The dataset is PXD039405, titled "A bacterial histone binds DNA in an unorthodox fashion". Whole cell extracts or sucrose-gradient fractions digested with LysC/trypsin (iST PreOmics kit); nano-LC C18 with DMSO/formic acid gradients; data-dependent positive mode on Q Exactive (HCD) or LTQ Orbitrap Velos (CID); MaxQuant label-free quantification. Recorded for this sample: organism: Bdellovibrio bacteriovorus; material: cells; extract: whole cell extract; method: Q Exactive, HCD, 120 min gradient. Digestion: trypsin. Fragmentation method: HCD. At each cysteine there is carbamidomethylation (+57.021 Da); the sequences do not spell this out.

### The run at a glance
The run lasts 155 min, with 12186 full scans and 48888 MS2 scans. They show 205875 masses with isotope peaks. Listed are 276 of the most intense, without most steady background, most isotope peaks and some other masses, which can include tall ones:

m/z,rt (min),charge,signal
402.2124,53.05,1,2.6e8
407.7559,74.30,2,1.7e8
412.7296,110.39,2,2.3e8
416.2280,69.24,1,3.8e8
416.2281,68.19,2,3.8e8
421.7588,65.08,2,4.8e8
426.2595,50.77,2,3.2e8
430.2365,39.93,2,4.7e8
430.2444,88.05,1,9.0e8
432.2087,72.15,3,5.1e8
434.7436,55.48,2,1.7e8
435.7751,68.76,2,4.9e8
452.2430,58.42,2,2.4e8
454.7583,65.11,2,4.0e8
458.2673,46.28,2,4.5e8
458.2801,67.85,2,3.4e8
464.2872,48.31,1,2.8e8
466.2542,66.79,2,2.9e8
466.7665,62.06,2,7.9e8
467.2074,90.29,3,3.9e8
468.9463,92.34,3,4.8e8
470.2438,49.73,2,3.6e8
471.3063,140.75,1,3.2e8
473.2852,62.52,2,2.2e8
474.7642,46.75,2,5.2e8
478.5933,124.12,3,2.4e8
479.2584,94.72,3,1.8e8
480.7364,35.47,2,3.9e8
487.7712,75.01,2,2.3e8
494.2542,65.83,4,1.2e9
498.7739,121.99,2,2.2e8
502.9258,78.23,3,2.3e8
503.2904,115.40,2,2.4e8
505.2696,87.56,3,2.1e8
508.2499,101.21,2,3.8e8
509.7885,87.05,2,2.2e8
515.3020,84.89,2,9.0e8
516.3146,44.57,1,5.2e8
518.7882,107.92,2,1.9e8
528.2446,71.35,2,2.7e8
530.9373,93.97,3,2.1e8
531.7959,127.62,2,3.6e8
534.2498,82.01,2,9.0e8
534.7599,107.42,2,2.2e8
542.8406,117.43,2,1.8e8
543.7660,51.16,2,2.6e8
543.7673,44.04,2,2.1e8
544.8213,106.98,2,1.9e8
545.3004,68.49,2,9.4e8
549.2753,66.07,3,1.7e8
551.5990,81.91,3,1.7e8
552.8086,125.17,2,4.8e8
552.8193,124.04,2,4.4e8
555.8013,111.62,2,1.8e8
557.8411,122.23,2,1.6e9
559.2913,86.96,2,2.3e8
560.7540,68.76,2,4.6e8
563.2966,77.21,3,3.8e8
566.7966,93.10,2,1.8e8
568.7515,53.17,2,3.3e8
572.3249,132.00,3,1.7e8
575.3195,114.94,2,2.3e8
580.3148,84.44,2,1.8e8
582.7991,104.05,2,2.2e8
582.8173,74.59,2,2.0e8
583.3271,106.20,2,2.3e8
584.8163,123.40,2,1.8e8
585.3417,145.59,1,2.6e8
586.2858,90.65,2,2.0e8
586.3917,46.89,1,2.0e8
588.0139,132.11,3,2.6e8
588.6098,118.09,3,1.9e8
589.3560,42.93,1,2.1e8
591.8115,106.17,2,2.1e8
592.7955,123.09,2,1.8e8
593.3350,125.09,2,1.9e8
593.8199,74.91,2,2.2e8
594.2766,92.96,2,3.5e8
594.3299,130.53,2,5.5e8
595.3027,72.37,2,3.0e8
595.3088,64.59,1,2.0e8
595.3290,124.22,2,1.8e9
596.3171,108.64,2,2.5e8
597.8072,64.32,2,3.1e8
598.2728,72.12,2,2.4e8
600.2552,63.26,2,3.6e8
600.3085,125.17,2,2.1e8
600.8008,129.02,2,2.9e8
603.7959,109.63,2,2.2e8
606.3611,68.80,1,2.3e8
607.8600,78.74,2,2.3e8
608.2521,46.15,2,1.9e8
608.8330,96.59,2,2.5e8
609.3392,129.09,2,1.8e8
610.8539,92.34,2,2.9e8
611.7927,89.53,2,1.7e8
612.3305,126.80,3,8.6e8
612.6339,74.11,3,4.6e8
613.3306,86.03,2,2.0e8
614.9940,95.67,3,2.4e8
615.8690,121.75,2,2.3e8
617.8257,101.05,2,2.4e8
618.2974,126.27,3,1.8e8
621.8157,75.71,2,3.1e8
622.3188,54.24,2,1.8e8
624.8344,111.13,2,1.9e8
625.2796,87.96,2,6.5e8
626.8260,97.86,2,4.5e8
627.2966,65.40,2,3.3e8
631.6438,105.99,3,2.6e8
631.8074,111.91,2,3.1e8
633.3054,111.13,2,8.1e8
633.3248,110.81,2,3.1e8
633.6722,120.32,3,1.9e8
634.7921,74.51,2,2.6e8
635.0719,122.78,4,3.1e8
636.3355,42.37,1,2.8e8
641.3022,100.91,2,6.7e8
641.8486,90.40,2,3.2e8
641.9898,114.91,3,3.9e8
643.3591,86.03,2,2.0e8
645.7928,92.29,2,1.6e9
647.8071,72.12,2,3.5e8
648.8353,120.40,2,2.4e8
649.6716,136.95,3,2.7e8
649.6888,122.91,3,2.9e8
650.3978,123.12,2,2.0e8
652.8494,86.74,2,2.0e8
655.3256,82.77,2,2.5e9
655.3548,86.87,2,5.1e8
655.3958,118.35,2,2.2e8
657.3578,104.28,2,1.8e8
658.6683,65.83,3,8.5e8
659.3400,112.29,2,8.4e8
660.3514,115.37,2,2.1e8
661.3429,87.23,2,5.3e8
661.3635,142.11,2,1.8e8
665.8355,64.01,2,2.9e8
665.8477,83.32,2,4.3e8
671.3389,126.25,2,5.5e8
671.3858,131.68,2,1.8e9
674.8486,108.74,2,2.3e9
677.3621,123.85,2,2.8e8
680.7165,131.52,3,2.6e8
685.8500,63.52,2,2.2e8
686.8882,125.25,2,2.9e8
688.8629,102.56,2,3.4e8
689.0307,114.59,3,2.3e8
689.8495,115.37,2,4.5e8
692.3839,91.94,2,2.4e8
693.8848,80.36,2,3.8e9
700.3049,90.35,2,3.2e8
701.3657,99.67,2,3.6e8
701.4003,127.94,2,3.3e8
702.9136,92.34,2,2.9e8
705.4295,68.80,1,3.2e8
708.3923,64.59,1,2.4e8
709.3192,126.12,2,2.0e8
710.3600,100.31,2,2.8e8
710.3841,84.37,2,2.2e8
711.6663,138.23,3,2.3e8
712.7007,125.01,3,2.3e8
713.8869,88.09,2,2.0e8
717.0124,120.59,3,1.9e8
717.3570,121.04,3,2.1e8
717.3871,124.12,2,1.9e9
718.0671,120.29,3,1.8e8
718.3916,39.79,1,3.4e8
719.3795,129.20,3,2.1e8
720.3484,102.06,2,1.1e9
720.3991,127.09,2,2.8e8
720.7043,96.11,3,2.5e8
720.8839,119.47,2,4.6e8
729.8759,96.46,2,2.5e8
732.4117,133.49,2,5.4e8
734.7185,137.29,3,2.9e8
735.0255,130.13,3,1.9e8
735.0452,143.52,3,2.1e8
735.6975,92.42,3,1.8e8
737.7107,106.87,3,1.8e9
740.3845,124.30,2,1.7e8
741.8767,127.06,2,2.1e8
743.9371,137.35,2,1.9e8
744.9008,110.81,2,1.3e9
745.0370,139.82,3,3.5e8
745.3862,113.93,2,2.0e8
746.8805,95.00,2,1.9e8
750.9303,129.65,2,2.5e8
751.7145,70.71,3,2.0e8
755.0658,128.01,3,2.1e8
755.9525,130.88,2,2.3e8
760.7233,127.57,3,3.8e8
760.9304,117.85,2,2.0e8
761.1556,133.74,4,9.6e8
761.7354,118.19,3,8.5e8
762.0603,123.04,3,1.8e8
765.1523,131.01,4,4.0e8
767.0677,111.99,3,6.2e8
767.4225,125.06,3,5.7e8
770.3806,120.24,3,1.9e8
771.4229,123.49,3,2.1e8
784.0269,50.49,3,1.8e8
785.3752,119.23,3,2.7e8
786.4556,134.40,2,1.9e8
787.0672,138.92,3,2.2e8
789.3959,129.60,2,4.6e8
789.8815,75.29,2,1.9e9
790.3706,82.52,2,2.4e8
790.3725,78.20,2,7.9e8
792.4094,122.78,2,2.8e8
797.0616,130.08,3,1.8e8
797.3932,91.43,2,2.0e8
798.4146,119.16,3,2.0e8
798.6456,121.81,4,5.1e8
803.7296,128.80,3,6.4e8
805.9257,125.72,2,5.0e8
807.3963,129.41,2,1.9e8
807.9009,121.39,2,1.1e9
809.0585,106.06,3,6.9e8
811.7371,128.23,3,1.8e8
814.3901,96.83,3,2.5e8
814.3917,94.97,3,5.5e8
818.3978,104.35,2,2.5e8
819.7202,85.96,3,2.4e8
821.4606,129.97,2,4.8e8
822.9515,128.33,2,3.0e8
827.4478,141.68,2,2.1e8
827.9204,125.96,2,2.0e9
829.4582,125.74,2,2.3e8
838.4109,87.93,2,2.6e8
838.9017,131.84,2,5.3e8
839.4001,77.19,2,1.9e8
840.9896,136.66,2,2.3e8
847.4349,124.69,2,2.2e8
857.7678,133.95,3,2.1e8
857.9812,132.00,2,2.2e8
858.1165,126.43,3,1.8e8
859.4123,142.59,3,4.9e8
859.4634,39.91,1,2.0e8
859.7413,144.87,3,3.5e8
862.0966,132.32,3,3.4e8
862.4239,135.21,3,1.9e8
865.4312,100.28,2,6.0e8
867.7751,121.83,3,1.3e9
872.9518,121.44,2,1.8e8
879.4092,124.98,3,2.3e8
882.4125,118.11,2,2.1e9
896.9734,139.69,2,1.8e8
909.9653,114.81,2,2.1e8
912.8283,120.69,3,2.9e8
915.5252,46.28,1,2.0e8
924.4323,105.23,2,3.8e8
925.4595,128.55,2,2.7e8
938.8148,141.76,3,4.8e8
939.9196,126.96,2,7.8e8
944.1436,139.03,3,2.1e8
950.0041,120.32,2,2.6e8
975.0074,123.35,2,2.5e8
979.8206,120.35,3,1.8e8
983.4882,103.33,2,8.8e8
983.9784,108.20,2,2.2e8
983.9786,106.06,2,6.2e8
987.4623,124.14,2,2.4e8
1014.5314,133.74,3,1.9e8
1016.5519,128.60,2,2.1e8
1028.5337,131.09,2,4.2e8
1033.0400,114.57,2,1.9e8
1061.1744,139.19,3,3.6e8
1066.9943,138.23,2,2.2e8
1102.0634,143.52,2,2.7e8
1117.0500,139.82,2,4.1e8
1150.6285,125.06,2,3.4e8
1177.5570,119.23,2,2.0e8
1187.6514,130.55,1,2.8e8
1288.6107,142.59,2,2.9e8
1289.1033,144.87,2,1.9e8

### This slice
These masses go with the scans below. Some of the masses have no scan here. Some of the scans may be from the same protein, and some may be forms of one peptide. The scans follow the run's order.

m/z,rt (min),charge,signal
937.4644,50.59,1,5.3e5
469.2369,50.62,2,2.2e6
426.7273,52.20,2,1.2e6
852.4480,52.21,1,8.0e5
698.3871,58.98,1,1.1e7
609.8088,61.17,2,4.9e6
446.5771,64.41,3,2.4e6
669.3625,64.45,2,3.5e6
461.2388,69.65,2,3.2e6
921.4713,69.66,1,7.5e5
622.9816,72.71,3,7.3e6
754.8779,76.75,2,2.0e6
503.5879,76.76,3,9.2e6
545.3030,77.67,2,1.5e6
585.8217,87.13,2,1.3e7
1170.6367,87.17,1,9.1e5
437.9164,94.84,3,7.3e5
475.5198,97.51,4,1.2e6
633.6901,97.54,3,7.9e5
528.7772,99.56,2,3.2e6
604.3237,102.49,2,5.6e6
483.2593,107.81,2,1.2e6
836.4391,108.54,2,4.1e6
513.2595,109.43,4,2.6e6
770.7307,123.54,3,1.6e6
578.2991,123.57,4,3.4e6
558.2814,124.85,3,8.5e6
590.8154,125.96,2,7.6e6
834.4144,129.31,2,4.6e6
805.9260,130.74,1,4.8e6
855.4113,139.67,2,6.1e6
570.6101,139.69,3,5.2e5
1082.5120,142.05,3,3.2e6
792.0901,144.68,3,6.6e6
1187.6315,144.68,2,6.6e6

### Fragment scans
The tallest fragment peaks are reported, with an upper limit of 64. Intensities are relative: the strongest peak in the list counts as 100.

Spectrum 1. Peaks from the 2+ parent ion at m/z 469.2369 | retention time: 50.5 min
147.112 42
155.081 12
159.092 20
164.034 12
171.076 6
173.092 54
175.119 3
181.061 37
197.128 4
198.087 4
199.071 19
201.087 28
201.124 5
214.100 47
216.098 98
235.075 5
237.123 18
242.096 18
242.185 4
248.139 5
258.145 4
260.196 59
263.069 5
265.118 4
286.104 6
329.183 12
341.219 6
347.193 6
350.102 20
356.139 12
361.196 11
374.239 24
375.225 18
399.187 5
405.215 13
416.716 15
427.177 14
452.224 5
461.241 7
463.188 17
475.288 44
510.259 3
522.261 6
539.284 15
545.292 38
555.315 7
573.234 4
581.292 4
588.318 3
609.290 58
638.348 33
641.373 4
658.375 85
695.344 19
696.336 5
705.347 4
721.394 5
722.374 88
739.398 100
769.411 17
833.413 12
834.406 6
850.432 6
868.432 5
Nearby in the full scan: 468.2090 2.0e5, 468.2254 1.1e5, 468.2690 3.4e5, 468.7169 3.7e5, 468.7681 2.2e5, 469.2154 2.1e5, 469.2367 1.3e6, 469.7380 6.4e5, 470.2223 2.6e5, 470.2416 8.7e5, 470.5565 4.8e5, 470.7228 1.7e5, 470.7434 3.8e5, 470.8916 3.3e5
Best match: SQLSM[+15.9949]DLK [secure, 99%]
Peaks accounted for: 147.112 y1, 260.196 y2, 375.225 y3, 522.261 y4, 609.290 y5, 722.374 y6, 850.432 y7, 216.098 b2, 329.183 b3, 242.185 y2-18, 545.292 y5-64, 658.375 y6-64, 705.347 y6-17, 833.413 y7-17, 416.716 y7-18^2, 198.087 b2-18, 199.071 b2-17, 399.187 b4-17, 350.102 int. SM[+15.9949]D, 463.188 int. LSM[+15.9949]D

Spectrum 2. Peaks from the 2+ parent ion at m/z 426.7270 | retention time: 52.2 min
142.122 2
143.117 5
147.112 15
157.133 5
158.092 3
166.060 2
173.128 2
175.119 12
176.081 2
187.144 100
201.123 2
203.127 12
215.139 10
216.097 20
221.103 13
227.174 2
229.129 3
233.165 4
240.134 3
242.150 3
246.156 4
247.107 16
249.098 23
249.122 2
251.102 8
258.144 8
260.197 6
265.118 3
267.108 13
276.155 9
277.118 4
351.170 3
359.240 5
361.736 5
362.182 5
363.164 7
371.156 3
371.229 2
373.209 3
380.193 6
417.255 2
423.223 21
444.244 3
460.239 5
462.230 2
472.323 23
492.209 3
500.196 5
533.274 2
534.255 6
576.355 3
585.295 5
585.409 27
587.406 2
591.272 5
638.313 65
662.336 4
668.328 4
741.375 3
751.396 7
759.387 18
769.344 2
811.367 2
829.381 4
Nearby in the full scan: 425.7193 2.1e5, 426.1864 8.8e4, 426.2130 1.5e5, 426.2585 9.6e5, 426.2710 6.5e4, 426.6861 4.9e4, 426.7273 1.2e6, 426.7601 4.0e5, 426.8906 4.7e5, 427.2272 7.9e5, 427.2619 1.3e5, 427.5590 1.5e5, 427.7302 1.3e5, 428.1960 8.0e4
Best match: TLSQFEK [secure, 98%]
Peaks accounted for: 147.112 y1, 276.155 y2, 423.223 y3, 638.313 y5, 751.396 y6, 215.139 b2, 258.144 y2-18, 533.274 y4-18, 534.255 y4-17, 187.144 a2, 173.128 int. LS-28, 201.123 int. LS, 216.097 int. SQ, 249.122 int. FE-28, 277.118 int. FE, 363.164 int. SQF, 492.209 int. SQFE

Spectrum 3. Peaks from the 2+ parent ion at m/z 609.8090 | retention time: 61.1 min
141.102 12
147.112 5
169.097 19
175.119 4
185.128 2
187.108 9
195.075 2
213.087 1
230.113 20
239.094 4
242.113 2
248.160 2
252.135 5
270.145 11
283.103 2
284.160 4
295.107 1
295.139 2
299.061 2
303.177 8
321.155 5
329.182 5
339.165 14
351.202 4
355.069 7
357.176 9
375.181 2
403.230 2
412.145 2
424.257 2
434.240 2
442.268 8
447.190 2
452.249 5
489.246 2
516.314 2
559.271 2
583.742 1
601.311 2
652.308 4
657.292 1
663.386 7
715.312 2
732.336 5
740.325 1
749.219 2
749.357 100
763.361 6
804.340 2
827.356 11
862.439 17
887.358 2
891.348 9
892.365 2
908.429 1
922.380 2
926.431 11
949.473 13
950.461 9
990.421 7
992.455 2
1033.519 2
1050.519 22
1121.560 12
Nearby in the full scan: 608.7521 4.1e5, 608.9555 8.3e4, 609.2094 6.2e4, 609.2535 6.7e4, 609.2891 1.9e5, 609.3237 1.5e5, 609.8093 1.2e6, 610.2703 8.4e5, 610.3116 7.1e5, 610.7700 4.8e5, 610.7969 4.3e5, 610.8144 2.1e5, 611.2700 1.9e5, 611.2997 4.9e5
Best match: PATSLPYGEQR [secure, 99%]
Peaks accounted for: 175.119 y1, 303.177 y2, 489.246 y4, 652.308 y5, 749.357 y6, 375.181 y6^2, 862.439 y7, 949.473 y8, 1050.519 y9, 1121.560 y10, 169.097 b2, 270.145 b3, 357.176 b4, 732.336 y6-17, 252.135 b3-18, 339.165 b4-18, 452.249 b5-18, 141.102 a2, 329.182 a4, 447.190 int. PYGE

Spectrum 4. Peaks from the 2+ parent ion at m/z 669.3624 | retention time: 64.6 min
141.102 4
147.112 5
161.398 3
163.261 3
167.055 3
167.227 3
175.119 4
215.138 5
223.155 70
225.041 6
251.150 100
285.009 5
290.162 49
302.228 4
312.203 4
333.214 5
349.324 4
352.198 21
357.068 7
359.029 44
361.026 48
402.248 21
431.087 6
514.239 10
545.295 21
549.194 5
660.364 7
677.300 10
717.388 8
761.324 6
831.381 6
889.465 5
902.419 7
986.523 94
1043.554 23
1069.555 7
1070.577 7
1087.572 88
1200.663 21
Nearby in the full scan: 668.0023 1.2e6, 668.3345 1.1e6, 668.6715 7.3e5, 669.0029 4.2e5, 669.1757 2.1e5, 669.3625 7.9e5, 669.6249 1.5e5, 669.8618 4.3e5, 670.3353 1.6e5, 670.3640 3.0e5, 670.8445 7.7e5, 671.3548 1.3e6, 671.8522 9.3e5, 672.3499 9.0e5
Best match: HLTPATISDINR [secure, 99%]
Peaks accounted for: 175.119 y1, 402.248 y3, 717.388 y6, 889.465 y8, 986.523 y9, 1087.572 y10, 1200.663 y11, 251.150 b2, 352.198 b3, 1069.555 y10-18, 223.155 a2, 660.364 prec-18^2, 215.138 int. LT

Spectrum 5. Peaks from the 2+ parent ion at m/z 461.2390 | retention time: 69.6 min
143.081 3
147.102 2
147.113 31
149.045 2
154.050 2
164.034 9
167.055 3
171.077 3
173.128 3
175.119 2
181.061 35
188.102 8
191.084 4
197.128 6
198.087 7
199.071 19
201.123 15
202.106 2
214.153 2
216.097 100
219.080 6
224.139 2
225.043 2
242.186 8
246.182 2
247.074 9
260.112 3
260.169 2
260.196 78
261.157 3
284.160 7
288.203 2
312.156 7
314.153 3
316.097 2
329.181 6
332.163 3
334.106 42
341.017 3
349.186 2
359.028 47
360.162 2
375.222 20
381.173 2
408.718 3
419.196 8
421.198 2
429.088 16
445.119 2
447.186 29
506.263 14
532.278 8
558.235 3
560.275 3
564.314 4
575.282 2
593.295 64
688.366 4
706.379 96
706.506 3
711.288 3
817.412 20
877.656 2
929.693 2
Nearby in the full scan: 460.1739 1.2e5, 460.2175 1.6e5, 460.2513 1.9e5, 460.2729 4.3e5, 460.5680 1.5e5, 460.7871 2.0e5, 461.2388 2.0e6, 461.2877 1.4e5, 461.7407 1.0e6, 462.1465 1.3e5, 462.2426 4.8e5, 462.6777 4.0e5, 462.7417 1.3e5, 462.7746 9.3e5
Against scan 1, this peptide measures about 16.00 Da lighter. Shared peaks include that scan's b2, b3, y1, y2 and y3. Shifted by that mass: scan 1's y4 to 506.263, y5 to 593.295, y6 to 706.379.
Best match: SQLSMDLK [secure, 99%]
Peaks accounted for: 147.113 y1, 260.196 y2, 375.222 y3, 506.263 y4, 593.295 y5, 706.379 y6, 216.097 b2, 329.181 b3, 242.186 y2-18, 575.282 y5-18, 688.366 y6-18, 817.412 y7-17, 408.718 y7-18^2, 198.087 b2-18, 199.071 b2-17, 312.156 b3-17, 188.102 a2, 173.128 int. LS-28, 191.084 int. SM-28, 201.123 int. LS, 219.080 int. SM, 247.074 int. MD, 314.153 int. LSM-18, 316.097 int. SMD-18, 332.163 int. LSM, 334.106 int. SMD

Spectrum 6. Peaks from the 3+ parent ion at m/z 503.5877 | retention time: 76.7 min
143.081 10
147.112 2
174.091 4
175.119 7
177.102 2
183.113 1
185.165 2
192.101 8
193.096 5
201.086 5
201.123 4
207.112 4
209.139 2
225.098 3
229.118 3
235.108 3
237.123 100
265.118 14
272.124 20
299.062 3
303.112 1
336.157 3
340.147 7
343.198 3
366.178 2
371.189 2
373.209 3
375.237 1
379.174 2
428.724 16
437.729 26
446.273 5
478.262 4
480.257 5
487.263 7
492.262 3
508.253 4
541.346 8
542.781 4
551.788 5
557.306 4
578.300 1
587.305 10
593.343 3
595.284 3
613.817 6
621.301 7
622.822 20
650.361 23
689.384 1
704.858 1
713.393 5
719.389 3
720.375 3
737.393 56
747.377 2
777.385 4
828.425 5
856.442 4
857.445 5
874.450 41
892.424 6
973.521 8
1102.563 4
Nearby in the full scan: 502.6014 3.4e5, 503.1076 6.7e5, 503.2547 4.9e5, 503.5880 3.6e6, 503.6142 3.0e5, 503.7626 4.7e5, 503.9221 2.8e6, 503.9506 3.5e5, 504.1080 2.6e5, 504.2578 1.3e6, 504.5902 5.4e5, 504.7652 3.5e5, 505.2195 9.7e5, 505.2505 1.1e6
Best match: TYAAEVHSGFASLR [secure, 99%]
Peaks accounted for: 175.119 y1, 375.237 y3, 446.273 y4, 593.343 y5, 650.361 y6, 737.393 y7, 874.450 y8, 437.729 y8^2, 973.521 y9, 487.263 y9^2, 1102.563 y10, 551.788 y10^2, 587.305 y11^2, 622.822 y12^2, 265.118 b2, 336.157 b3, 719.389 y7-18, 856.442 y8-18, 428.724 y8-18^2, 478.262 y9-18^2, 542.781 y10-18^2, 578.300 y11-18^2, 613.817 y12-18^2, 237.123 a2, 143.081 int. AA, 183.113 int. SL-18, 201.086 int. AE, 201.123 int. SL, 207.112 int. YA-28, 225.098 int. HS, 229.118 int. EV, 235.108 int. YA, 272.124 int. AAE, 366.178 int. EVH, 371.189 int. AAEV, 857.445 y8-18+i

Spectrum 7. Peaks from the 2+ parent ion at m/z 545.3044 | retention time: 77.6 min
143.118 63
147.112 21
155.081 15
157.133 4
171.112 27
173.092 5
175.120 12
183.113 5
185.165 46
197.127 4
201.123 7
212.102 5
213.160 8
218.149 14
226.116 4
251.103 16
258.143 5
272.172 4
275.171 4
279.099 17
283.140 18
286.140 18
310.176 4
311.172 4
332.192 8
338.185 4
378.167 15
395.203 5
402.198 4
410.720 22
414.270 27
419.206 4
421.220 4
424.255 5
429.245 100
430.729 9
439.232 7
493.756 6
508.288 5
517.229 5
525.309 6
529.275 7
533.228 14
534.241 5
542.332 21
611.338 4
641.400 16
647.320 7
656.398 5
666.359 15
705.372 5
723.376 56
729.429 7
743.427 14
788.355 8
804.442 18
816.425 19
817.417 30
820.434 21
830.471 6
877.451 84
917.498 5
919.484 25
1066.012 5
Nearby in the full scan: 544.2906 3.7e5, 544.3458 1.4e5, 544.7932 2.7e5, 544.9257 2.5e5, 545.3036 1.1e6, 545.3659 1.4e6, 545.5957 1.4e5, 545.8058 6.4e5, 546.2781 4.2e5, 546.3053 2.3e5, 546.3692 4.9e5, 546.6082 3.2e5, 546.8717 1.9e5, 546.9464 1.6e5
Best match: LVGPGGTLGYR [probable, 95%]
Peaks accounted for: 175.120 y1, 338.185 y2, 395.203 y3, 508.288 y4, 666.359 y6, 723.376 y7, 820.434 y8, 410.720 y8^2, 877.451 y9, 439.232 y9^2, 213.160 b2, 424.255 b5, 705.372 y7-18, 185.165 a2, 212.102 int. GPG, 311.172 int. VGPG

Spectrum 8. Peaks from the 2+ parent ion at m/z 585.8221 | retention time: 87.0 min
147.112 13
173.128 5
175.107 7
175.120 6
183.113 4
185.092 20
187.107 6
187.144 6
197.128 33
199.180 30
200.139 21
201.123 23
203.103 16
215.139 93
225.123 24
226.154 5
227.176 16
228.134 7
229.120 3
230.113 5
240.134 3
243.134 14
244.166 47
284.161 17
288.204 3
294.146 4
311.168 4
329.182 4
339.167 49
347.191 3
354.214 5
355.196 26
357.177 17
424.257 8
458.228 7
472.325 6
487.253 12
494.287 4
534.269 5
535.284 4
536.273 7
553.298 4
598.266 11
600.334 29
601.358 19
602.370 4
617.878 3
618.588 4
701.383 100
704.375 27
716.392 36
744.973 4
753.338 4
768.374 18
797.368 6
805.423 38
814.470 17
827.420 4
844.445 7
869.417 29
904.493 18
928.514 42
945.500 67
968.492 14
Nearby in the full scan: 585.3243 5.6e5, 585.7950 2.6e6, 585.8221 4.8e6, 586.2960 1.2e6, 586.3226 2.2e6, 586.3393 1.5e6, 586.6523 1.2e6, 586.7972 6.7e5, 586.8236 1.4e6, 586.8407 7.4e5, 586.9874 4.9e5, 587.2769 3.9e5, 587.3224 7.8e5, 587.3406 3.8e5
Best match: EINITLDQPK [secure, 99%]
Peaks accounted for: 147.112 y1, 244.166 y2, 487.253 y4, 600.334 y5, 701.383 y6, 814.470 y7, 928.514 y8, 243.134 b2, 357.177 b3, 226.154 y2-18, 354.214 y3-18, 355.196 y3-17, 225.123 b2-18, 339.167 b3-18, 553.298 b5-18, 215.139 a2, 329.182 a3, 200.139 int. IN-28, 201.123 int. LD-28, 228.134 int. IN, 229.120 int. LD, 458.228 int. TLDQ

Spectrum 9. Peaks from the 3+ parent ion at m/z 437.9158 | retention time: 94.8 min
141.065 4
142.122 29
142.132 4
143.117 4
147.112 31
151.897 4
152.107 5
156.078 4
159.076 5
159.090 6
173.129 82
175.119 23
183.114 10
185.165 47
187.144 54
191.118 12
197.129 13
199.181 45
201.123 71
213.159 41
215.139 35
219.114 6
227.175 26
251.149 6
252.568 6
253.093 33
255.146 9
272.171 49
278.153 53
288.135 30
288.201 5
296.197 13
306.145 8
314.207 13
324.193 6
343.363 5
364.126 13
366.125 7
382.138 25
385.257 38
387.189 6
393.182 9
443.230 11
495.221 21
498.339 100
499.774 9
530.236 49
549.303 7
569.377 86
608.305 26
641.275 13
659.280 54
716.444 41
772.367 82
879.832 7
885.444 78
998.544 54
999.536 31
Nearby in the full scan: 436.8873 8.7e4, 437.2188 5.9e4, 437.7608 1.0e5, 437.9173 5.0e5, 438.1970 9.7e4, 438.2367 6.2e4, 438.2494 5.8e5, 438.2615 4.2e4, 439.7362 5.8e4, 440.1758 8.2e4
Best match: LTVLLIEHDMK [secure, 99%]
Peaks accounted for: 147.112 y1, 278.153 y2, 393.182 y3, 530.236 y4, 659.280 y5, 772.367 y6, 885.444 y7, 443.230 y7^2, 998.544 y8, 499.774 y8^2, 549.303 y9^2, 215.139 b2, 314.207 b3, 641.275 y5-18, 197.129 b2-18, 296.197 b3-18, 187.144 a2, 364.126 int. EHD-18, 382.138 int. EHD, 495.221 int. IEHD

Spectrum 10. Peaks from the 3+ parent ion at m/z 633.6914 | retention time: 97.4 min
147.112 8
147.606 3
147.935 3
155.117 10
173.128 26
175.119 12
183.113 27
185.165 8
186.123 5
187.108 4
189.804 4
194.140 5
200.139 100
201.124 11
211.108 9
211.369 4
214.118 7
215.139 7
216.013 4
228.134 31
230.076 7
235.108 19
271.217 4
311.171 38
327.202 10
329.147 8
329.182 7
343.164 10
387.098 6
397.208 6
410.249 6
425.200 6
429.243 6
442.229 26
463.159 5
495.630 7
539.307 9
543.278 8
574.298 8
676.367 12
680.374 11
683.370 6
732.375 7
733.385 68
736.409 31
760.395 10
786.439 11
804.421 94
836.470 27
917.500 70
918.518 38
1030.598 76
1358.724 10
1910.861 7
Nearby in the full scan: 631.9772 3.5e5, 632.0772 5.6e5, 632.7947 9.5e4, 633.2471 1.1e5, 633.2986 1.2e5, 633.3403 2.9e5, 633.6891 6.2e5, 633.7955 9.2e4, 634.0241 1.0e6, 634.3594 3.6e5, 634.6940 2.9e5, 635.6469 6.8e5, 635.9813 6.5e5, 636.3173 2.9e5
Best match: NLTVLDNVLIAGHQHVR [secure, 99%]
Peaks accounted for: 175.119 y1, 539.307 y4, 676.367 y5, 733.385 y6, 804.421 y7, 917.500 y8, 1030.598 y9, 1358.724 y12, 736.409 y13^2, 836.470 y15^2, 228.134 b2, 329.182 b3, 211.108 b2-17, 311.171 b3-18, 200.139 a2, 173.128 int. TV-28, 183.113 int. TV-18, 186.123 int. NV-28, 201.124 int. TV, 214.118 int. NV, 215.139 int. LT, 230.076 int. DN, 327.202 int. NVL, 329.147 int. DNV, 343.164 int. LDN, 442.229 int. VLDN

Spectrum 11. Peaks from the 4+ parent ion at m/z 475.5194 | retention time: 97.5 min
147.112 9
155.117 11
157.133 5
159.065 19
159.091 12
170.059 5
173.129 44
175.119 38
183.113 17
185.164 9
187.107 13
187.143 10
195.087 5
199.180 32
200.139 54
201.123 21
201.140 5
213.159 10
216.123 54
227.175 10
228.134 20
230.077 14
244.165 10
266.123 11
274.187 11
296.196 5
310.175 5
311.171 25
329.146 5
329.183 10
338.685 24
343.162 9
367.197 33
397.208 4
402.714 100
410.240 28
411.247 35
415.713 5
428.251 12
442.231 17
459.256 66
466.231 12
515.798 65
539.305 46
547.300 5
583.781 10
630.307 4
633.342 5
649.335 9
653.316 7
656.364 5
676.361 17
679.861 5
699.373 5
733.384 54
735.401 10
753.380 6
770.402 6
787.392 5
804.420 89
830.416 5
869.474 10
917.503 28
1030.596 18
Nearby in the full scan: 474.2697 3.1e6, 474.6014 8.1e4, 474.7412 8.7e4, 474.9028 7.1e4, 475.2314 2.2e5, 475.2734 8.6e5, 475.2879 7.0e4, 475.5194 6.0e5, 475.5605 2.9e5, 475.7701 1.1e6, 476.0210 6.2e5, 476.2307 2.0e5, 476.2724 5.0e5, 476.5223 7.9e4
The same neutral mass as scan 10, in a different charge state and at about the same time. Recurring here: that scan's b3, y1, y4, y5, y6, y7, y8 and y9.
Best match: NLTVLDNVLIAGHQHVR [secure, 99%]
Peaks accounted for: 175.119 y1, 274.187 y2, 411.247 y3, 539.305 y4, 676.361 y5, 338.685 y5^2, 733.384 y6, 367.197 y6^2, 804.420 y7, 402.714 y7^2, 917.503 y8, 459.256 y8^2, 1030.596 y9, 515.798 y9^2, 679.861 y12^2, 228.134 b2, 329.183 b3, 428.251 b4, 656.364 b6, 770.402 b7, 869.474 b8, 787.392 y7-17, 311.171 b3-18, 410.240 b4-18, 753.380 b7-17, 200.139 a2, 173.129 int. TV-28, 183.113 int. TV-18, 185.164 int. VL-28, 195.087 int. GH, 199.180 int. LI-28, 201.123 int. TV, 213.159 int. VL, 227.175 int. LI, 230.077 int. DN, 266.123 int. HQ, 329.146 int. DNV, 343.162 int. LDN, 442.231 int. VLDN, 201.140 a2+i

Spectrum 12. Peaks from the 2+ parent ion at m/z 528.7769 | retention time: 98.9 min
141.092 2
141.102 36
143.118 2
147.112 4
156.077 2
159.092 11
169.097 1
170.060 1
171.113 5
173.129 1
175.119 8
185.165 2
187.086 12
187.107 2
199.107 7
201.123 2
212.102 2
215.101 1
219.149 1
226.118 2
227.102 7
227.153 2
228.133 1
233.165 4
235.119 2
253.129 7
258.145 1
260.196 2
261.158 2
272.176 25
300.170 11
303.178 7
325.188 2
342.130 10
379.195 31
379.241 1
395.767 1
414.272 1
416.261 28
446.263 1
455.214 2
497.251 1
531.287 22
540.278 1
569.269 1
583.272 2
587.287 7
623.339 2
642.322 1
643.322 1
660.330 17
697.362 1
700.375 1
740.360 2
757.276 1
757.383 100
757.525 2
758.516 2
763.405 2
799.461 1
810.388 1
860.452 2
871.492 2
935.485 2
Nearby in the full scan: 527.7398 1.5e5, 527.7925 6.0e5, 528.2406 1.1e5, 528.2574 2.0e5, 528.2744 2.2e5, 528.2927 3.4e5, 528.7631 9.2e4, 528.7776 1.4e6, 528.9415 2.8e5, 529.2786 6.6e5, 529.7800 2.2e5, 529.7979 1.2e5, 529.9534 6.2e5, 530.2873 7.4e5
Best match: LWPEDIGAR [secure, 99%]
Peaks accounted for: 175.119 y1, 303.178 y3, 416.261 y4, 531.287 y5, 660.330 y6, 757.383 y7, 379.195 y7^2, 300.170 b2, 642.322 y6-18, 740.360 y7-17, 272.176 a2, 143.118 int. IG-28, 171.113 int. IG, 199.107 int. PE-28, 227.102 int. PE, 342.130 int. PED, 455.214 int. PEDI, 583.272 int. PEDIGA, 159.092 W immonium

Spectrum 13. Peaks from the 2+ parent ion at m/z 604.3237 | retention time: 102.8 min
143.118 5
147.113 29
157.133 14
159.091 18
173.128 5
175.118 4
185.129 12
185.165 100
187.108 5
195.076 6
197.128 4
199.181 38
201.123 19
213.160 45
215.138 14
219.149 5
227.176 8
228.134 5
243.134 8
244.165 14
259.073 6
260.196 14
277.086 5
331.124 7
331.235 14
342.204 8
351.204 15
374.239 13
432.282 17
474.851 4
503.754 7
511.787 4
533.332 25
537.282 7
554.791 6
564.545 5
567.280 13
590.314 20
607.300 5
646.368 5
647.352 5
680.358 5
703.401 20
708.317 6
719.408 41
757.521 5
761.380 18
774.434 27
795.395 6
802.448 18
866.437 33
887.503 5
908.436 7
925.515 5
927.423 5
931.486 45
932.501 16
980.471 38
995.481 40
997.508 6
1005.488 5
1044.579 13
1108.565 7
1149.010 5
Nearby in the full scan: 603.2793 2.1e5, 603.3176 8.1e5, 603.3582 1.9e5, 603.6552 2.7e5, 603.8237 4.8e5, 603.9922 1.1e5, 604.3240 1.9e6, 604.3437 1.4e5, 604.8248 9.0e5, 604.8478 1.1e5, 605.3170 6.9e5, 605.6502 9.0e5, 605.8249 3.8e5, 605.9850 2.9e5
Best match: VLEM[+15.9949]WTTALK [secure, 99%]
Peaks accounted for: 147.113 y1, 260.196 y2, 331.235 y3, 432.282 y4, 533.332 y5, 719.408 y6, 866.437 y7, 995.481 y8, 1108.565 y9, 554.791 y9^2, 213.160 b2, 342.204 b3, 351.204 y6-18^2, 802.448 y7-64, 931.486 y8-64, 1044.579 y9-64, 185.165 a2, 157.133 int. AL-28, 185.129 int. AL, 215.138 int. LE-28, 243.134 int. LE, 259.073 int. EM[+15.9949]-18, 277.086 int. EM[+15.9949], 159.091 W immonium

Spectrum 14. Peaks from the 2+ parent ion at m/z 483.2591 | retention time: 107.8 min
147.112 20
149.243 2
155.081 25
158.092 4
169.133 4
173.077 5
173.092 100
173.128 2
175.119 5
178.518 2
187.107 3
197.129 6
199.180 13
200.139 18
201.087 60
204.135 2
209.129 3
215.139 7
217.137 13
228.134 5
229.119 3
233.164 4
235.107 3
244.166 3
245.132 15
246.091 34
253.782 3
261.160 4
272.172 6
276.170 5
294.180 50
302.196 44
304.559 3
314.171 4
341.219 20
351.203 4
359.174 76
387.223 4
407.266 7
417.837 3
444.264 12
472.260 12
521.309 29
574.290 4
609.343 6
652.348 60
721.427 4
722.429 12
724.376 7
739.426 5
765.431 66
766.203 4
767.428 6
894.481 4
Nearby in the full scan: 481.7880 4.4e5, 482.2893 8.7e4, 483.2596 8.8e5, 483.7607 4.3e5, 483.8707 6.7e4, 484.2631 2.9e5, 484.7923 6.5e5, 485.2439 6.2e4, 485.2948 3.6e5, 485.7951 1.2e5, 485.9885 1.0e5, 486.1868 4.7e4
Best match: AEIMNIFK [secure, 99%]
Peaks accounted for: 147.112 y1, 294.180 y2, 407.266 y3, 521.309 y4, 261.160 y4^2, 652.348 y5, 765.431 y6, 894.481 y7, 201.087 b2, 314.171 b3, 276.170 y2-18, 173.092 a2, 200.139 int. NI-28, 217.137 int. IM-28, 228.134 int. NI, 245.132 int. IM, 246.091 int. MN, 359.174 int. IMN, 472.260 int. IMNI

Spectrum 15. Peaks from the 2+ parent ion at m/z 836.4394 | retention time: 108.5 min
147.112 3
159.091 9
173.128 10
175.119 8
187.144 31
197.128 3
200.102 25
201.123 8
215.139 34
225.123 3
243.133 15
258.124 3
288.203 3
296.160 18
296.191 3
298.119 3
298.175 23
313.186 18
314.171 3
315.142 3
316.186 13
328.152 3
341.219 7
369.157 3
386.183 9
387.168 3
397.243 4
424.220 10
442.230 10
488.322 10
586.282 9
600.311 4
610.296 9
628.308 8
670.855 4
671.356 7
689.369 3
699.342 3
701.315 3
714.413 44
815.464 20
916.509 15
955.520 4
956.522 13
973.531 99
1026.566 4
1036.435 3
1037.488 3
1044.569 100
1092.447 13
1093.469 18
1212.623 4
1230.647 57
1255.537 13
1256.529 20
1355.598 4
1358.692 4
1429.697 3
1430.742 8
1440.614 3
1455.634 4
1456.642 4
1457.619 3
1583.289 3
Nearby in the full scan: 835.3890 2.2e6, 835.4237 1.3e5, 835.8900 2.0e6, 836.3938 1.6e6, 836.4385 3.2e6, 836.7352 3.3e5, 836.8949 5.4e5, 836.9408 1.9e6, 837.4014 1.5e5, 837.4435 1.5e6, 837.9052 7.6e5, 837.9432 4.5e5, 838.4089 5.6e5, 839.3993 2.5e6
Best match: EIAQWAGTTPETVIR [secure, 99%]
Peaks accounted for: 175.119 y1, 288.203 y2, 488.322 y4, 714.413 y6, 815.464 y7, 916.509 y8, 973.531 y9, 1044.569 y10, 1230.647 y11, 243.133 b2, 314.171 b3, 442.230 b4, 628.308 b5, 699.342 b6, 955.520 y9-18, 1026.566 y10-18, 670.855 y12-18^2, 225.123 b2-18, 296.160 b3-18, 424.220 b4-18, 610.296 b5-18, 215.139 a2, 600.311 a5, 173.128 int. TV-28, 200.102 int. AQ, 201.123 int. TV, 258.124 int. WA, 313.186 int. IAQ, 315.142 int. QW, 328.152 int. TPE, 386.183 int. AQW, 159.091 W immonium

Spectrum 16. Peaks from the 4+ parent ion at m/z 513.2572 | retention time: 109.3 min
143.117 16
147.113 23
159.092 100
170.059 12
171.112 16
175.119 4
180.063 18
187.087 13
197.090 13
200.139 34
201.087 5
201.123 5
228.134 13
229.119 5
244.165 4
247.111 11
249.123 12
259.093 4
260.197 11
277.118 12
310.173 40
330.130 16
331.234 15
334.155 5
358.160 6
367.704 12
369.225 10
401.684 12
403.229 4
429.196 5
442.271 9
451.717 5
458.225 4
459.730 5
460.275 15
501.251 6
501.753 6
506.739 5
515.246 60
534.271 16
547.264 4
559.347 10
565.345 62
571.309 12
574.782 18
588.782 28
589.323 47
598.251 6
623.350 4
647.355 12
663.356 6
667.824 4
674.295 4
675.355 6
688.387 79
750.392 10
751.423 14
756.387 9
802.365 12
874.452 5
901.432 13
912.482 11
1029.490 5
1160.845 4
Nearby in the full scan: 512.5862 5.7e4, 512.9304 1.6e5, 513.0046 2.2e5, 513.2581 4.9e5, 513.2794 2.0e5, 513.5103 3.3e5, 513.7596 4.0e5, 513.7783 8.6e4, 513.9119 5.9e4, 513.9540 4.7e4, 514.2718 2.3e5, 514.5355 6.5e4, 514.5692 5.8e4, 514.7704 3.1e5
Best match: NIQDHHGVQFWVEEALK [secure, 99%]
Peaks accounted for: 147.113 y1, 260.197 y2, 331.234 y3, 460.275 y4, 589.323 y5, 688.387 y6, 874.452 y7, 228.134 b2, 802.365 b7, 401.684 b7^2, 901.432 b8, 1029.490 b9, 515.246 b9^2, 588.782 b10^2, 442.271 y4-18, 571.309 y5-18, 506.739 b9-17^2, 200.139 a2, 201.087 int. EA, 201.123 int. VE-28, 229.119 int. VE, 259.093 int. EE, 330.130 int. EEA, 334.155 int. FW, 358.160 int. VEE, 429.196 int. VEEA, 159.092 W immonium

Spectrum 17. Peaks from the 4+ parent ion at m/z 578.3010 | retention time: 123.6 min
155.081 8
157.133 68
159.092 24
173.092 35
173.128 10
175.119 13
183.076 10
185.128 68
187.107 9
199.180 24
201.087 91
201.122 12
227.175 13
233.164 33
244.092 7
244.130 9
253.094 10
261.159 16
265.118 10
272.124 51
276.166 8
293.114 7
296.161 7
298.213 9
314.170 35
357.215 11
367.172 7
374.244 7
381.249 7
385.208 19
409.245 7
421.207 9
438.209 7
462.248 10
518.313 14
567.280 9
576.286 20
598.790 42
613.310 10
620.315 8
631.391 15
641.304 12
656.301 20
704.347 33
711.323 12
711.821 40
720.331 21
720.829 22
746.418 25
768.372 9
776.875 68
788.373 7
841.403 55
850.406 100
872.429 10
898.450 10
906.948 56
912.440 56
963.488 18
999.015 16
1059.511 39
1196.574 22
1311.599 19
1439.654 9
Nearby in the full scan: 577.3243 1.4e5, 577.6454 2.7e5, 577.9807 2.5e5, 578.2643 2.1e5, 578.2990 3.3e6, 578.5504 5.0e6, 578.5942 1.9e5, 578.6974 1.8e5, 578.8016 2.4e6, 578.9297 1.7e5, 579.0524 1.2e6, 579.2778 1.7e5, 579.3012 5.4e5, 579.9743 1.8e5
Best match: IAEALIFLQDHFAHQNWTR [secure, 99%]
Peaks accounted for: 175.119 y1, 276.166 y2, 462.248 y3, 576.286 y4, 704.347 y5, 841.403 y6, 421.207 y6^2, 912.440 y7, 1059.511 y8, 1196.574 y9, 598.790 y9^2, 1311.599 y10, 656.301 y10^2, 1439.654 y11, 720.331 y11^2, 776.875 y12^2, 850.406 y13^2, 906.948 y14^2, 963.488 y15^2, 999.015 y16^2, 185.128 b2, 314.170 b3, 385.208 b4, 711.323 y11-18^2, 711.821 y11-17^2, 296.161 b3-18, 157.133 a2, 357.215 a4, 173.092 int. AE-28, 183.076 int. AE-18, 199.180 int. LI-28, 201.087 int. AE, 227.175 int. LI, 233.164 int. IF-28, 244.092 int. QD, 253.094 int. DH, 261.159 int. IF, 272.124 int. AEA, 298.213 int. ALI, 374.244 int. LIF, 159.092 W immonium, 720.829 y11^2+i

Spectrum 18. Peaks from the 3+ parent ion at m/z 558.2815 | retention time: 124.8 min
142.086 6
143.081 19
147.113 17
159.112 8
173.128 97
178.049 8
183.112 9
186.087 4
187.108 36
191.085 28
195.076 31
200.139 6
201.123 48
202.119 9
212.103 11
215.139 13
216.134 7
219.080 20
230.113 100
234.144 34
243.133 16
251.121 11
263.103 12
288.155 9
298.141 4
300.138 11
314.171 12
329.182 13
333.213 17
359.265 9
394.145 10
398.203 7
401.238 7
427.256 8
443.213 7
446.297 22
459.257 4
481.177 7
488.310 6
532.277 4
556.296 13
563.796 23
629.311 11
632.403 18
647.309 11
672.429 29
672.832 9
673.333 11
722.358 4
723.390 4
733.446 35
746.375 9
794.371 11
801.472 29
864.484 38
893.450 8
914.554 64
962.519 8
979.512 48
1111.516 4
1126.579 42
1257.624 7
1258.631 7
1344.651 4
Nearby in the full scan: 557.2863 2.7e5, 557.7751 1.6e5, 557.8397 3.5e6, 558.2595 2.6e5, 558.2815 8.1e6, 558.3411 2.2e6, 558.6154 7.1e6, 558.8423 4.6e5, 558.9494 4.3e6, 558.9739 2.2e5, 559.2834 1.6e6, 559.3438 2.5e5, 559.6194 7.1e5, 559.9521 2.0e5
Best match: no peptide assigned
Several fragments fit a peptide of similar m/z: TVLEIAELVK (2+, m/z 557.84): 147.113 y1, 201.123 b2, 359.265 y3, 488.310 y4, 672.429 y6, 801.472 y7, 914.554 y8

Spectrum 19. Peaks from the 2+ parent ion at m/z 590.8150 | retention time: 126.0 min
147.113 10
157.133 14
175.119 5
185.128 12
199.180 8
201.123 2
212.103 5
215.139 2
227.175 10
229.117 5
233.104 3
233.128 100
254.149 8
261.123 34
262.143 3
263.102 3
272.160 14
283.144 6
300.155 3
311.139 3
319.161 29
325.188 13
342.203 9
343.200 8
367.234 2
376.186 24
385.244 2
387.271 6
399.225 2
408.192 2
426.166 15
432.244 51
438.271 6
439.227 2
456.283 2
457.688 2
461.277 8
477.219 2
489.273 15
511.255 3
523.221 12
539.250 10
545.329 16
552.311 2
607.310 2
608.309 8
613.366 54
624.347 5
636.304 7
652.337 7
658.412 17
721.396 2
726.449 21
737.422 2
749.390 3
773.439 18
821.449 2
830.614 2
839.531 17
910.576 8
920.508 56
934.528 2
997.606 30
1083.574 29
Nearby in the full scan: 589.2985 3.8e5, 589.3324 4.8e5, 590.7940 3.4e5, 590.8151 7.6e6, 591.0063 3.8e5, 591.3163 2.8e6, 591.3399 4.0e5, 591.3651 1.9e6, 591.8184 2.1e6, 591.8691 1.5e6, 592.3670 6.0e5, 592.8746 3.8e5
Best match: PYFDLIIGDK [secure, 99%]
Peaks accounted for: 147.113 y1, 262.143 y2, 319.161 y3, 432.244 y4, 545.329 y5, 658.412 y6, 773.439 y7, 920.508 y8, 1083.574 y9, 261.123 b2, 408.192 b3, 523.221 b4, 636.304 b5, 749.390 b6, 233.128 a2, 608.309 a5, 721.396 a6, 199.180 int. LI-28, 201.123 int. DL-28, 227.175 int. LI, 229.117 int. DL, 263.102 int. FD, 283.144 int. YF-28, 311.139 int. YF, 342.203 int. DLI, 376.186 int. FDL, 399.225 int. IIGD, 426.166 int. YFD, 489.273 int. FDLI, 539.250 int. YFDL

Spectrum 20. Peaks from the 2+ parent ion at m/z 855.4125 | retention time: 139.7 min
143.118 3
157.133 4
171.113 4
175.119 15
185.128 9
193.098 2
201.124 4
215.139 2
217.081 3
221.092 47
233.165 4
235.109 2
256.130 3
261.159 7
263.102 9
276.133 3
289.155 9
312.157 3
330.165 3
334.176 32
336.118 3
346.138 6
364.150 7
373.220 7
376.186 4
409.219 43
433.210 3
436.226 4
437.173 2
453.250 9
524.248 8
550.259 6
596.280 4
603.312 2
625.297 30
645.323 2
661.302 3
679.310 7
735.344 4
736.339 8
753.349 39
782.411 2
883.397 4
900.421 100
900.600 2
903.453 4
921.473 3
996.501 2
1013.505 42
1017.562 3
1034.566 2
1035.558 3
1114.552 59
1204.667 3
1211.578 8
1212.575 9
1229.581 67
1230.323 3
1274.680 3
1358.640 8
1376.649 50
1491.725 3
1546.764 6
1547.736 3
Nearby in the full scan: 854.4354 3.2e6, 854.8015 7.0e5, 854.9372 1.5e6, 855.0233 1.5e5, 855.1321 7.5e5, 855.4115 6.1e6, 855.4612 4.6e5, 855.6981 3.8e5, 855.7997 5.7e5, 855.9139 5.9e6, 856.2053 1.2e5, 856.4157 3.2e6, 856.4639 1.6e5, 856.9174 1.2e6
Best match: YGLFDTLFQTDSFR [secure, 99%]
Peaks accounted for: 175.119 y1, 409.219 y3, 524.248 y4, 625.297 y5, 753.349 y6, 900.421 y7, 1013.505 y8, 1114.552 y9, 1229.581 y10, 1376.649 y11, 1546.764 y13, 221.092 b2, 334.176 b3, 735.344 y6-18, 883.397 y7-17, 1211.578 y10-18, 1358.640 y11-18, 679.310 b6-18, 193.098 a2, 143.118 int. GL-28, 171.113 int. GL, 215.139 int. TL, 217.081 int. DT, 233.165 int. LF-28, 235.109 int. SF, 261.159 int. LF, 263.102 int. FD, 276.133 int. FQ, 312.157 int. DTL-18, 330.165 int. DTL, 346.138 int. FDT-18, 364.150 int. FDT, 376.186 int. LFD, 433.210 int. GLFD, 1212.575 y10-18+i

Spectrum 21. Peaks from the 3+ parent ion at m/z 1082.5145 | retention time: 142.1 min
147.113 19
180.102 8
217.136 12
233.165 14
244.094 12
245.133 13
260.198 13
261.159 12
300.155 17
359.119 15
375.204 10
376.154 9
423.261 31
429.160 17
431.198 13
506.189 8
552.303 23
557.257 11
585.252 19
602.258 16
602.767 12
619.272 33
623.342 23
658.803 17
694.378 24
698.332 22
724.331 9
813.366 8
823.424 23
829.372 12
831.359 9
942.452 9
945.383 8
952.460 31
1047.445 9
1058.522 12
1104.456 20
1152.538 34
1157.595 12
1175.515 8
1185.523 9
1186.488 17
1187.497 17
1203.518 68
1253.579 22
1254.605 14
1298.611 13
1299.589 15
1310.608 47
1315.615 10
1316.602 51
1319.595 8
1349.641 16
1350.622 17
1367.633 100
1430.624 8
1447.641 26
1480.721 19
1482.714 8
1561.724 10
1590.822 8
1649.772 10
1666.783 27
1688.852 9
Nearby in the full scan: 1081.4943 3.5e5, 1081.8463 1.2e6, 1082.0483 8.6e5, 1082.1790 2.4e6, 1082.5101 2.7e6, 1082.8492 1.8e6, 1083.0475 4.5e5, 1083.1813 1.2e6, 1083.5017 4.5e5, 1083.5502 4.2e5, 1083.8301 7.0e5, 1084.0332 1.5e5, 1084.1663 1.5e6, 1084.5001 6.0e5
Best match: unknown

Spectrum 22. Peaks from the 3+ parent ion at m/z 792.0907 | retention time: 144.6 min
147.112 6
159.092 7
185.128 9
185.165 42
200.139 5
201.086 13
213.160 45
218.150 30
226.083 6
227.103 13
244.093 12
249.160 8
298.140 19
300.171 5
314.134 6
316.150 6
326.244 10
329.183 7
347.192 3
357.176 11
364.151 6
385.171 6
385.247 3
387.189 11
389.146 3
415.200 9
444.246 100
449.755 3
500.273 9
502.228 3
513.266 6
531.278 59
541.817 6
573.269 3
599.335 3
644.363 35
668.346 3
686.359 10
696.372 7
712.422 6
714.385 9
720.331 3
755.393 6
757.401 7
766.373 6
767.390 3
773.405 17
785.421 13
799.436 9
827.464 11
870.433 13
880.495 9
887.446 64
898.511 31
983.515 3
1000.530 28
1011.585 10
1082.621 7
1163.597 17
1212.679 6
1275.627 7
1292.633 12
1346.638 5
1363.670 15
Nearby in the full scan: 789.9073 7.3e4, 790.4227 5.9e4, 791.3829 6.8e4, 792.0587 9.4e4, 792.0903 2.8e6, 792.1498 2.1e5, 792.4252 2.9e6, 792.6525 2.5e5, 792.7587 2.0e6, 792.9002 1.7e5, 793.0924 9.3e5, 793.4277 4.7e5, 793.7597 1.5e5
Best match: IVLWDSLAIAEYLNELSPEAK [secure, 99%]
Peaks accounted for: 147.112 y1, 218.150 y2, 347.192 y3, 444.246 y4, 531.278 y5, 644.363 y6, 773.405 y7, 887.446 y8, 1000.530 y9, 1163.597 y10, 1292.633 y11, 1363.670 y12, 213.160 b2, 326.244 b3, 714.385 b6, 827.464 b7, 898.511 b8, 1011.585 b9, 1082.621 b10, 200.139 y2-18, 329.183 y3-18, 513.266 y5-18, 755.393 y7-18, 870.433 y8-17, 983.515 y9-17, 1275.627 y11-17, 1346.638 y12-17, 696.372 b6-18, 880.495 b8-18, 185.165 a2, 185.128 int. LA, 201.086 int. AE, 226.083 int. NE-18, 227.103 int. PE, 244.093 int. NE, 298.140 int. PEA, 300.171 int. LW, 314.134 int. SPE, 316.150 int. DSL, 357.176 int. LNE, 364.151 int. AEY, 385.171 int. SPEA, 385.247 int. SLAI, 387.189 int. DSLA, 389.146 int. WDS, 415.200 int. LWD, 502.228 int. LWDS, 159.092 W immonium

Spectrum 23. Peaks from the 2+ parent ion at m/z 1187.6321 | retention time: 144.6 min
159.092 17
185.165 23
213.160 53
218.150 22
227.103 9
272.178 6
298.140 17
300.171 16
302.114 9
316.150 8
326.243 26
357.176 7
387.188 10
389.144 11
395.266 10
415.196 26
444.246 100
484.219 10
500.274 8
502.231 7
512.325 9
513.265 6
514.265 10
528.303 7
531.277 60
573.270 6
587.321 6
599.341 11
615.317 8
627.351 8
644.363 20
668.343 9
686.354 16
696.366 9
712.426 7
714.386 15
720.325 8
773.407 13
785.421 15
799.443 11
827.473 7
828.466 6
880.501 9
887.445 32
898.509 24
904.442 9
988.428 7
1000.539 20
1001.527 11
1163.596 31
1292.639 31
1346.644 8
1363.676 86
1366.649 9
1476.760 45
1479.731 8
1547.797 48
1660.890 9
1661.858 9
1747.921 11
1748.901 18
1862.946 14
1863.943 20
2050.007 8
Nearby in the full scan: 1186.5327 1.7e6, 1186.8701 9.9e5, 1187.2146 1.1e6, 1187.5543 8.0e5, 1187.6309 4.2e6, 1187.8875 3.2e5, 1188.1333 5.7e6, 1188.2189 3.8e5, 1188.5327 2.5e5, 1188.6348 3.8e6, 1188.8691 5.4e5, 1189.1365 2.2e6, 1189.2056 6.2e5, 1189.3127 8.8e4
Same neutral mass as scan 22, in a different charge state and at about the same time. The peaks in common include that scan's y5, y6, y7, y8, y9, y10, y11 and y12.
Best match: IVLWDSLAIAEYLNELSPEAK [secure, 99%]
Peaks accounted for: 218.150 y2, 444.246 y4, 531.277 y5, 644.363 y6, 773.407 y7, 887.445 y8, 1000.539 y9, 1163.596 y10, 1292.639 y11, 1363.676 y12, 1476.760 y13, 1547.797 y14, 1660.890 y15, 1747.921 y16, 1862.946 y17, 213.160 b2, 326.243 b3, 512.325 b4, 627.351 b5, 714.386 b6, 827.473 b7, 898.509 b8, 513.265 y5-18, 1346.644 y12-17, 696.366 b6-18, 880.501 b8-18, 185.165 a2, 227.103 int. PE, 272.178 int. LW-28, 298.140 int. PEA, 300.171 int. LW, 302.114 int. WD, 316.150 int. DSL, 357.176 int. LNE, 387.188 int. DSLA, 389.144 int. WDS, 415.196 int. LWD, 502.231 int. LWDS, 514.265 int. VLWD, 159.092 W immonium, 1863.943 y17+i

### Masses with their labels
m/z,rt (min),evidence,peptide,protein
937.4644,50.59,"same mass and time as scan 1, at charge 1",SQLSM[+15.9949]DLK,gst
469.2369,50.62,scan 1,SQLSM[+15.9949]DLK,gst
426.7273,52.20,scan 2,TLSQFEK,Transcriptional regulatory protein (Q6MK24)
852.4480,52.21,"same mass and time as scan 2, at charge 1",TLSQFEK,Transcriptional regulatory protein (Q6MK24)
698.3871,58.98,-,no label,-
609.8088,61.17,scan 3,PATSLPYGEQR,livG
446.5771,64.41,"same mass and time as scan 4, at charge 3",HLTPATISDINR,gst
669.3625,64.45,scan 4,HLTPATISDINR,gst
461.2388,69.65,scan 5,SQLSMDLK,gst
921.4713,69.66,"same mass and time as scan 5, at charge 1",SQLSMDLK,gst
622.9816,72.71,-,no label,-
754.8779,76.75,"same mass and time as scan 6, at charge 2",TYAAEVHSGFASLR,gst
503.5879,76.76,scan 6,TYAAEVHSGFASLR,gst
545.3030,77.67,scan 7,LVGPGGTLGYR,Transcriptional regulatory protein (Q6MK24)
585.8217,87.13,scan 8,EINITLDQPK,gst
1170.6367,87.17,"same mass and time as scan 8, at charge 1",EINITLDQPK,gst
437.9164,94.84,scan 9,LTVLLIEHDMK,livG
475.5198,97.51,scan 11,NLTVLDNVLIAGHQHVR,livG
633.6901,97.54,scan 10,NLTVLDNVLIAGHQHVR,livG
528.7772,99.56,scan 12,LWPEDIGAR,gst
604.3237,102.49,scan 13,VLEM[+15.9949]WTTALK,gst
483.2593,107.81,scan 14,AEIMNIFK,Transcriptional regulatory protein (Q6MK24)
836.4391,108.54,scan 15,EIAQWAGTTPETVIR,Transcriptional regulatory protein (Q6MK24)
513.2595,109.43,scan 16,NIQDHHGVQFWVEEALK,gst
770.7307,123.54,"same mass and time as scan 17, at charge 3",IAEALIFLQDHFAHQNWTR,Transcriptional regulatory protein (Q6MK24)
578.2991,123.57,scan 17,IAEALIFLQDHFAHQNWTR,Transcriptional regulatory protein (Q6MK24)
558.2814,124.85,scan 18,no label,-
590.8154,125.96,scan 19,PYFDLIIGDK,gst
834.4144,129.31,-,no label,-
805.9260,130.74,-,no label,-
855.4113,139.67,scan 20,YGLFDTLFQTDSFR,livG
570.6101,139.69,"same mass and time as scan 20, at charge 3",YGLFDTLFQTDSFR,livG
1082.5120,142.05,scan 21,no label,-
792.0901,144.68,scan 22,IVLWDSLAIAEYLNELSPEAK,gst
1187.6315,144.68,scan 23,IVLWDSLAIAEYLNELSPEAK,gst

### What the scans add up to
- Scans 1, 4, 5, 6, 8, 12, 13, 16, 19, 22 and 23: 9 peptides of Glutathione S-transferase family protein (gst, Q6MIC7). These scans cover residues 10-19, 41-50, 72-101, 106-127, 134-155 and 198-214 of its 222 residues.
- Scans 2, 7, 14, 15 and 17: 5 peptides of Transcriptional regulatory protein (Bd2590, Q6MK24). These scans cover residues 86-96, 122-129, 165-183 and 185-206 of its 233 residues.
- Scans 3, 9, 10, 11 and 20: 4 peptides of Branched-chain amino acid transport system (livG, Q6MHZ6). These scans cover residues 106-136, 162-172 and 217-227 of its 270 residues.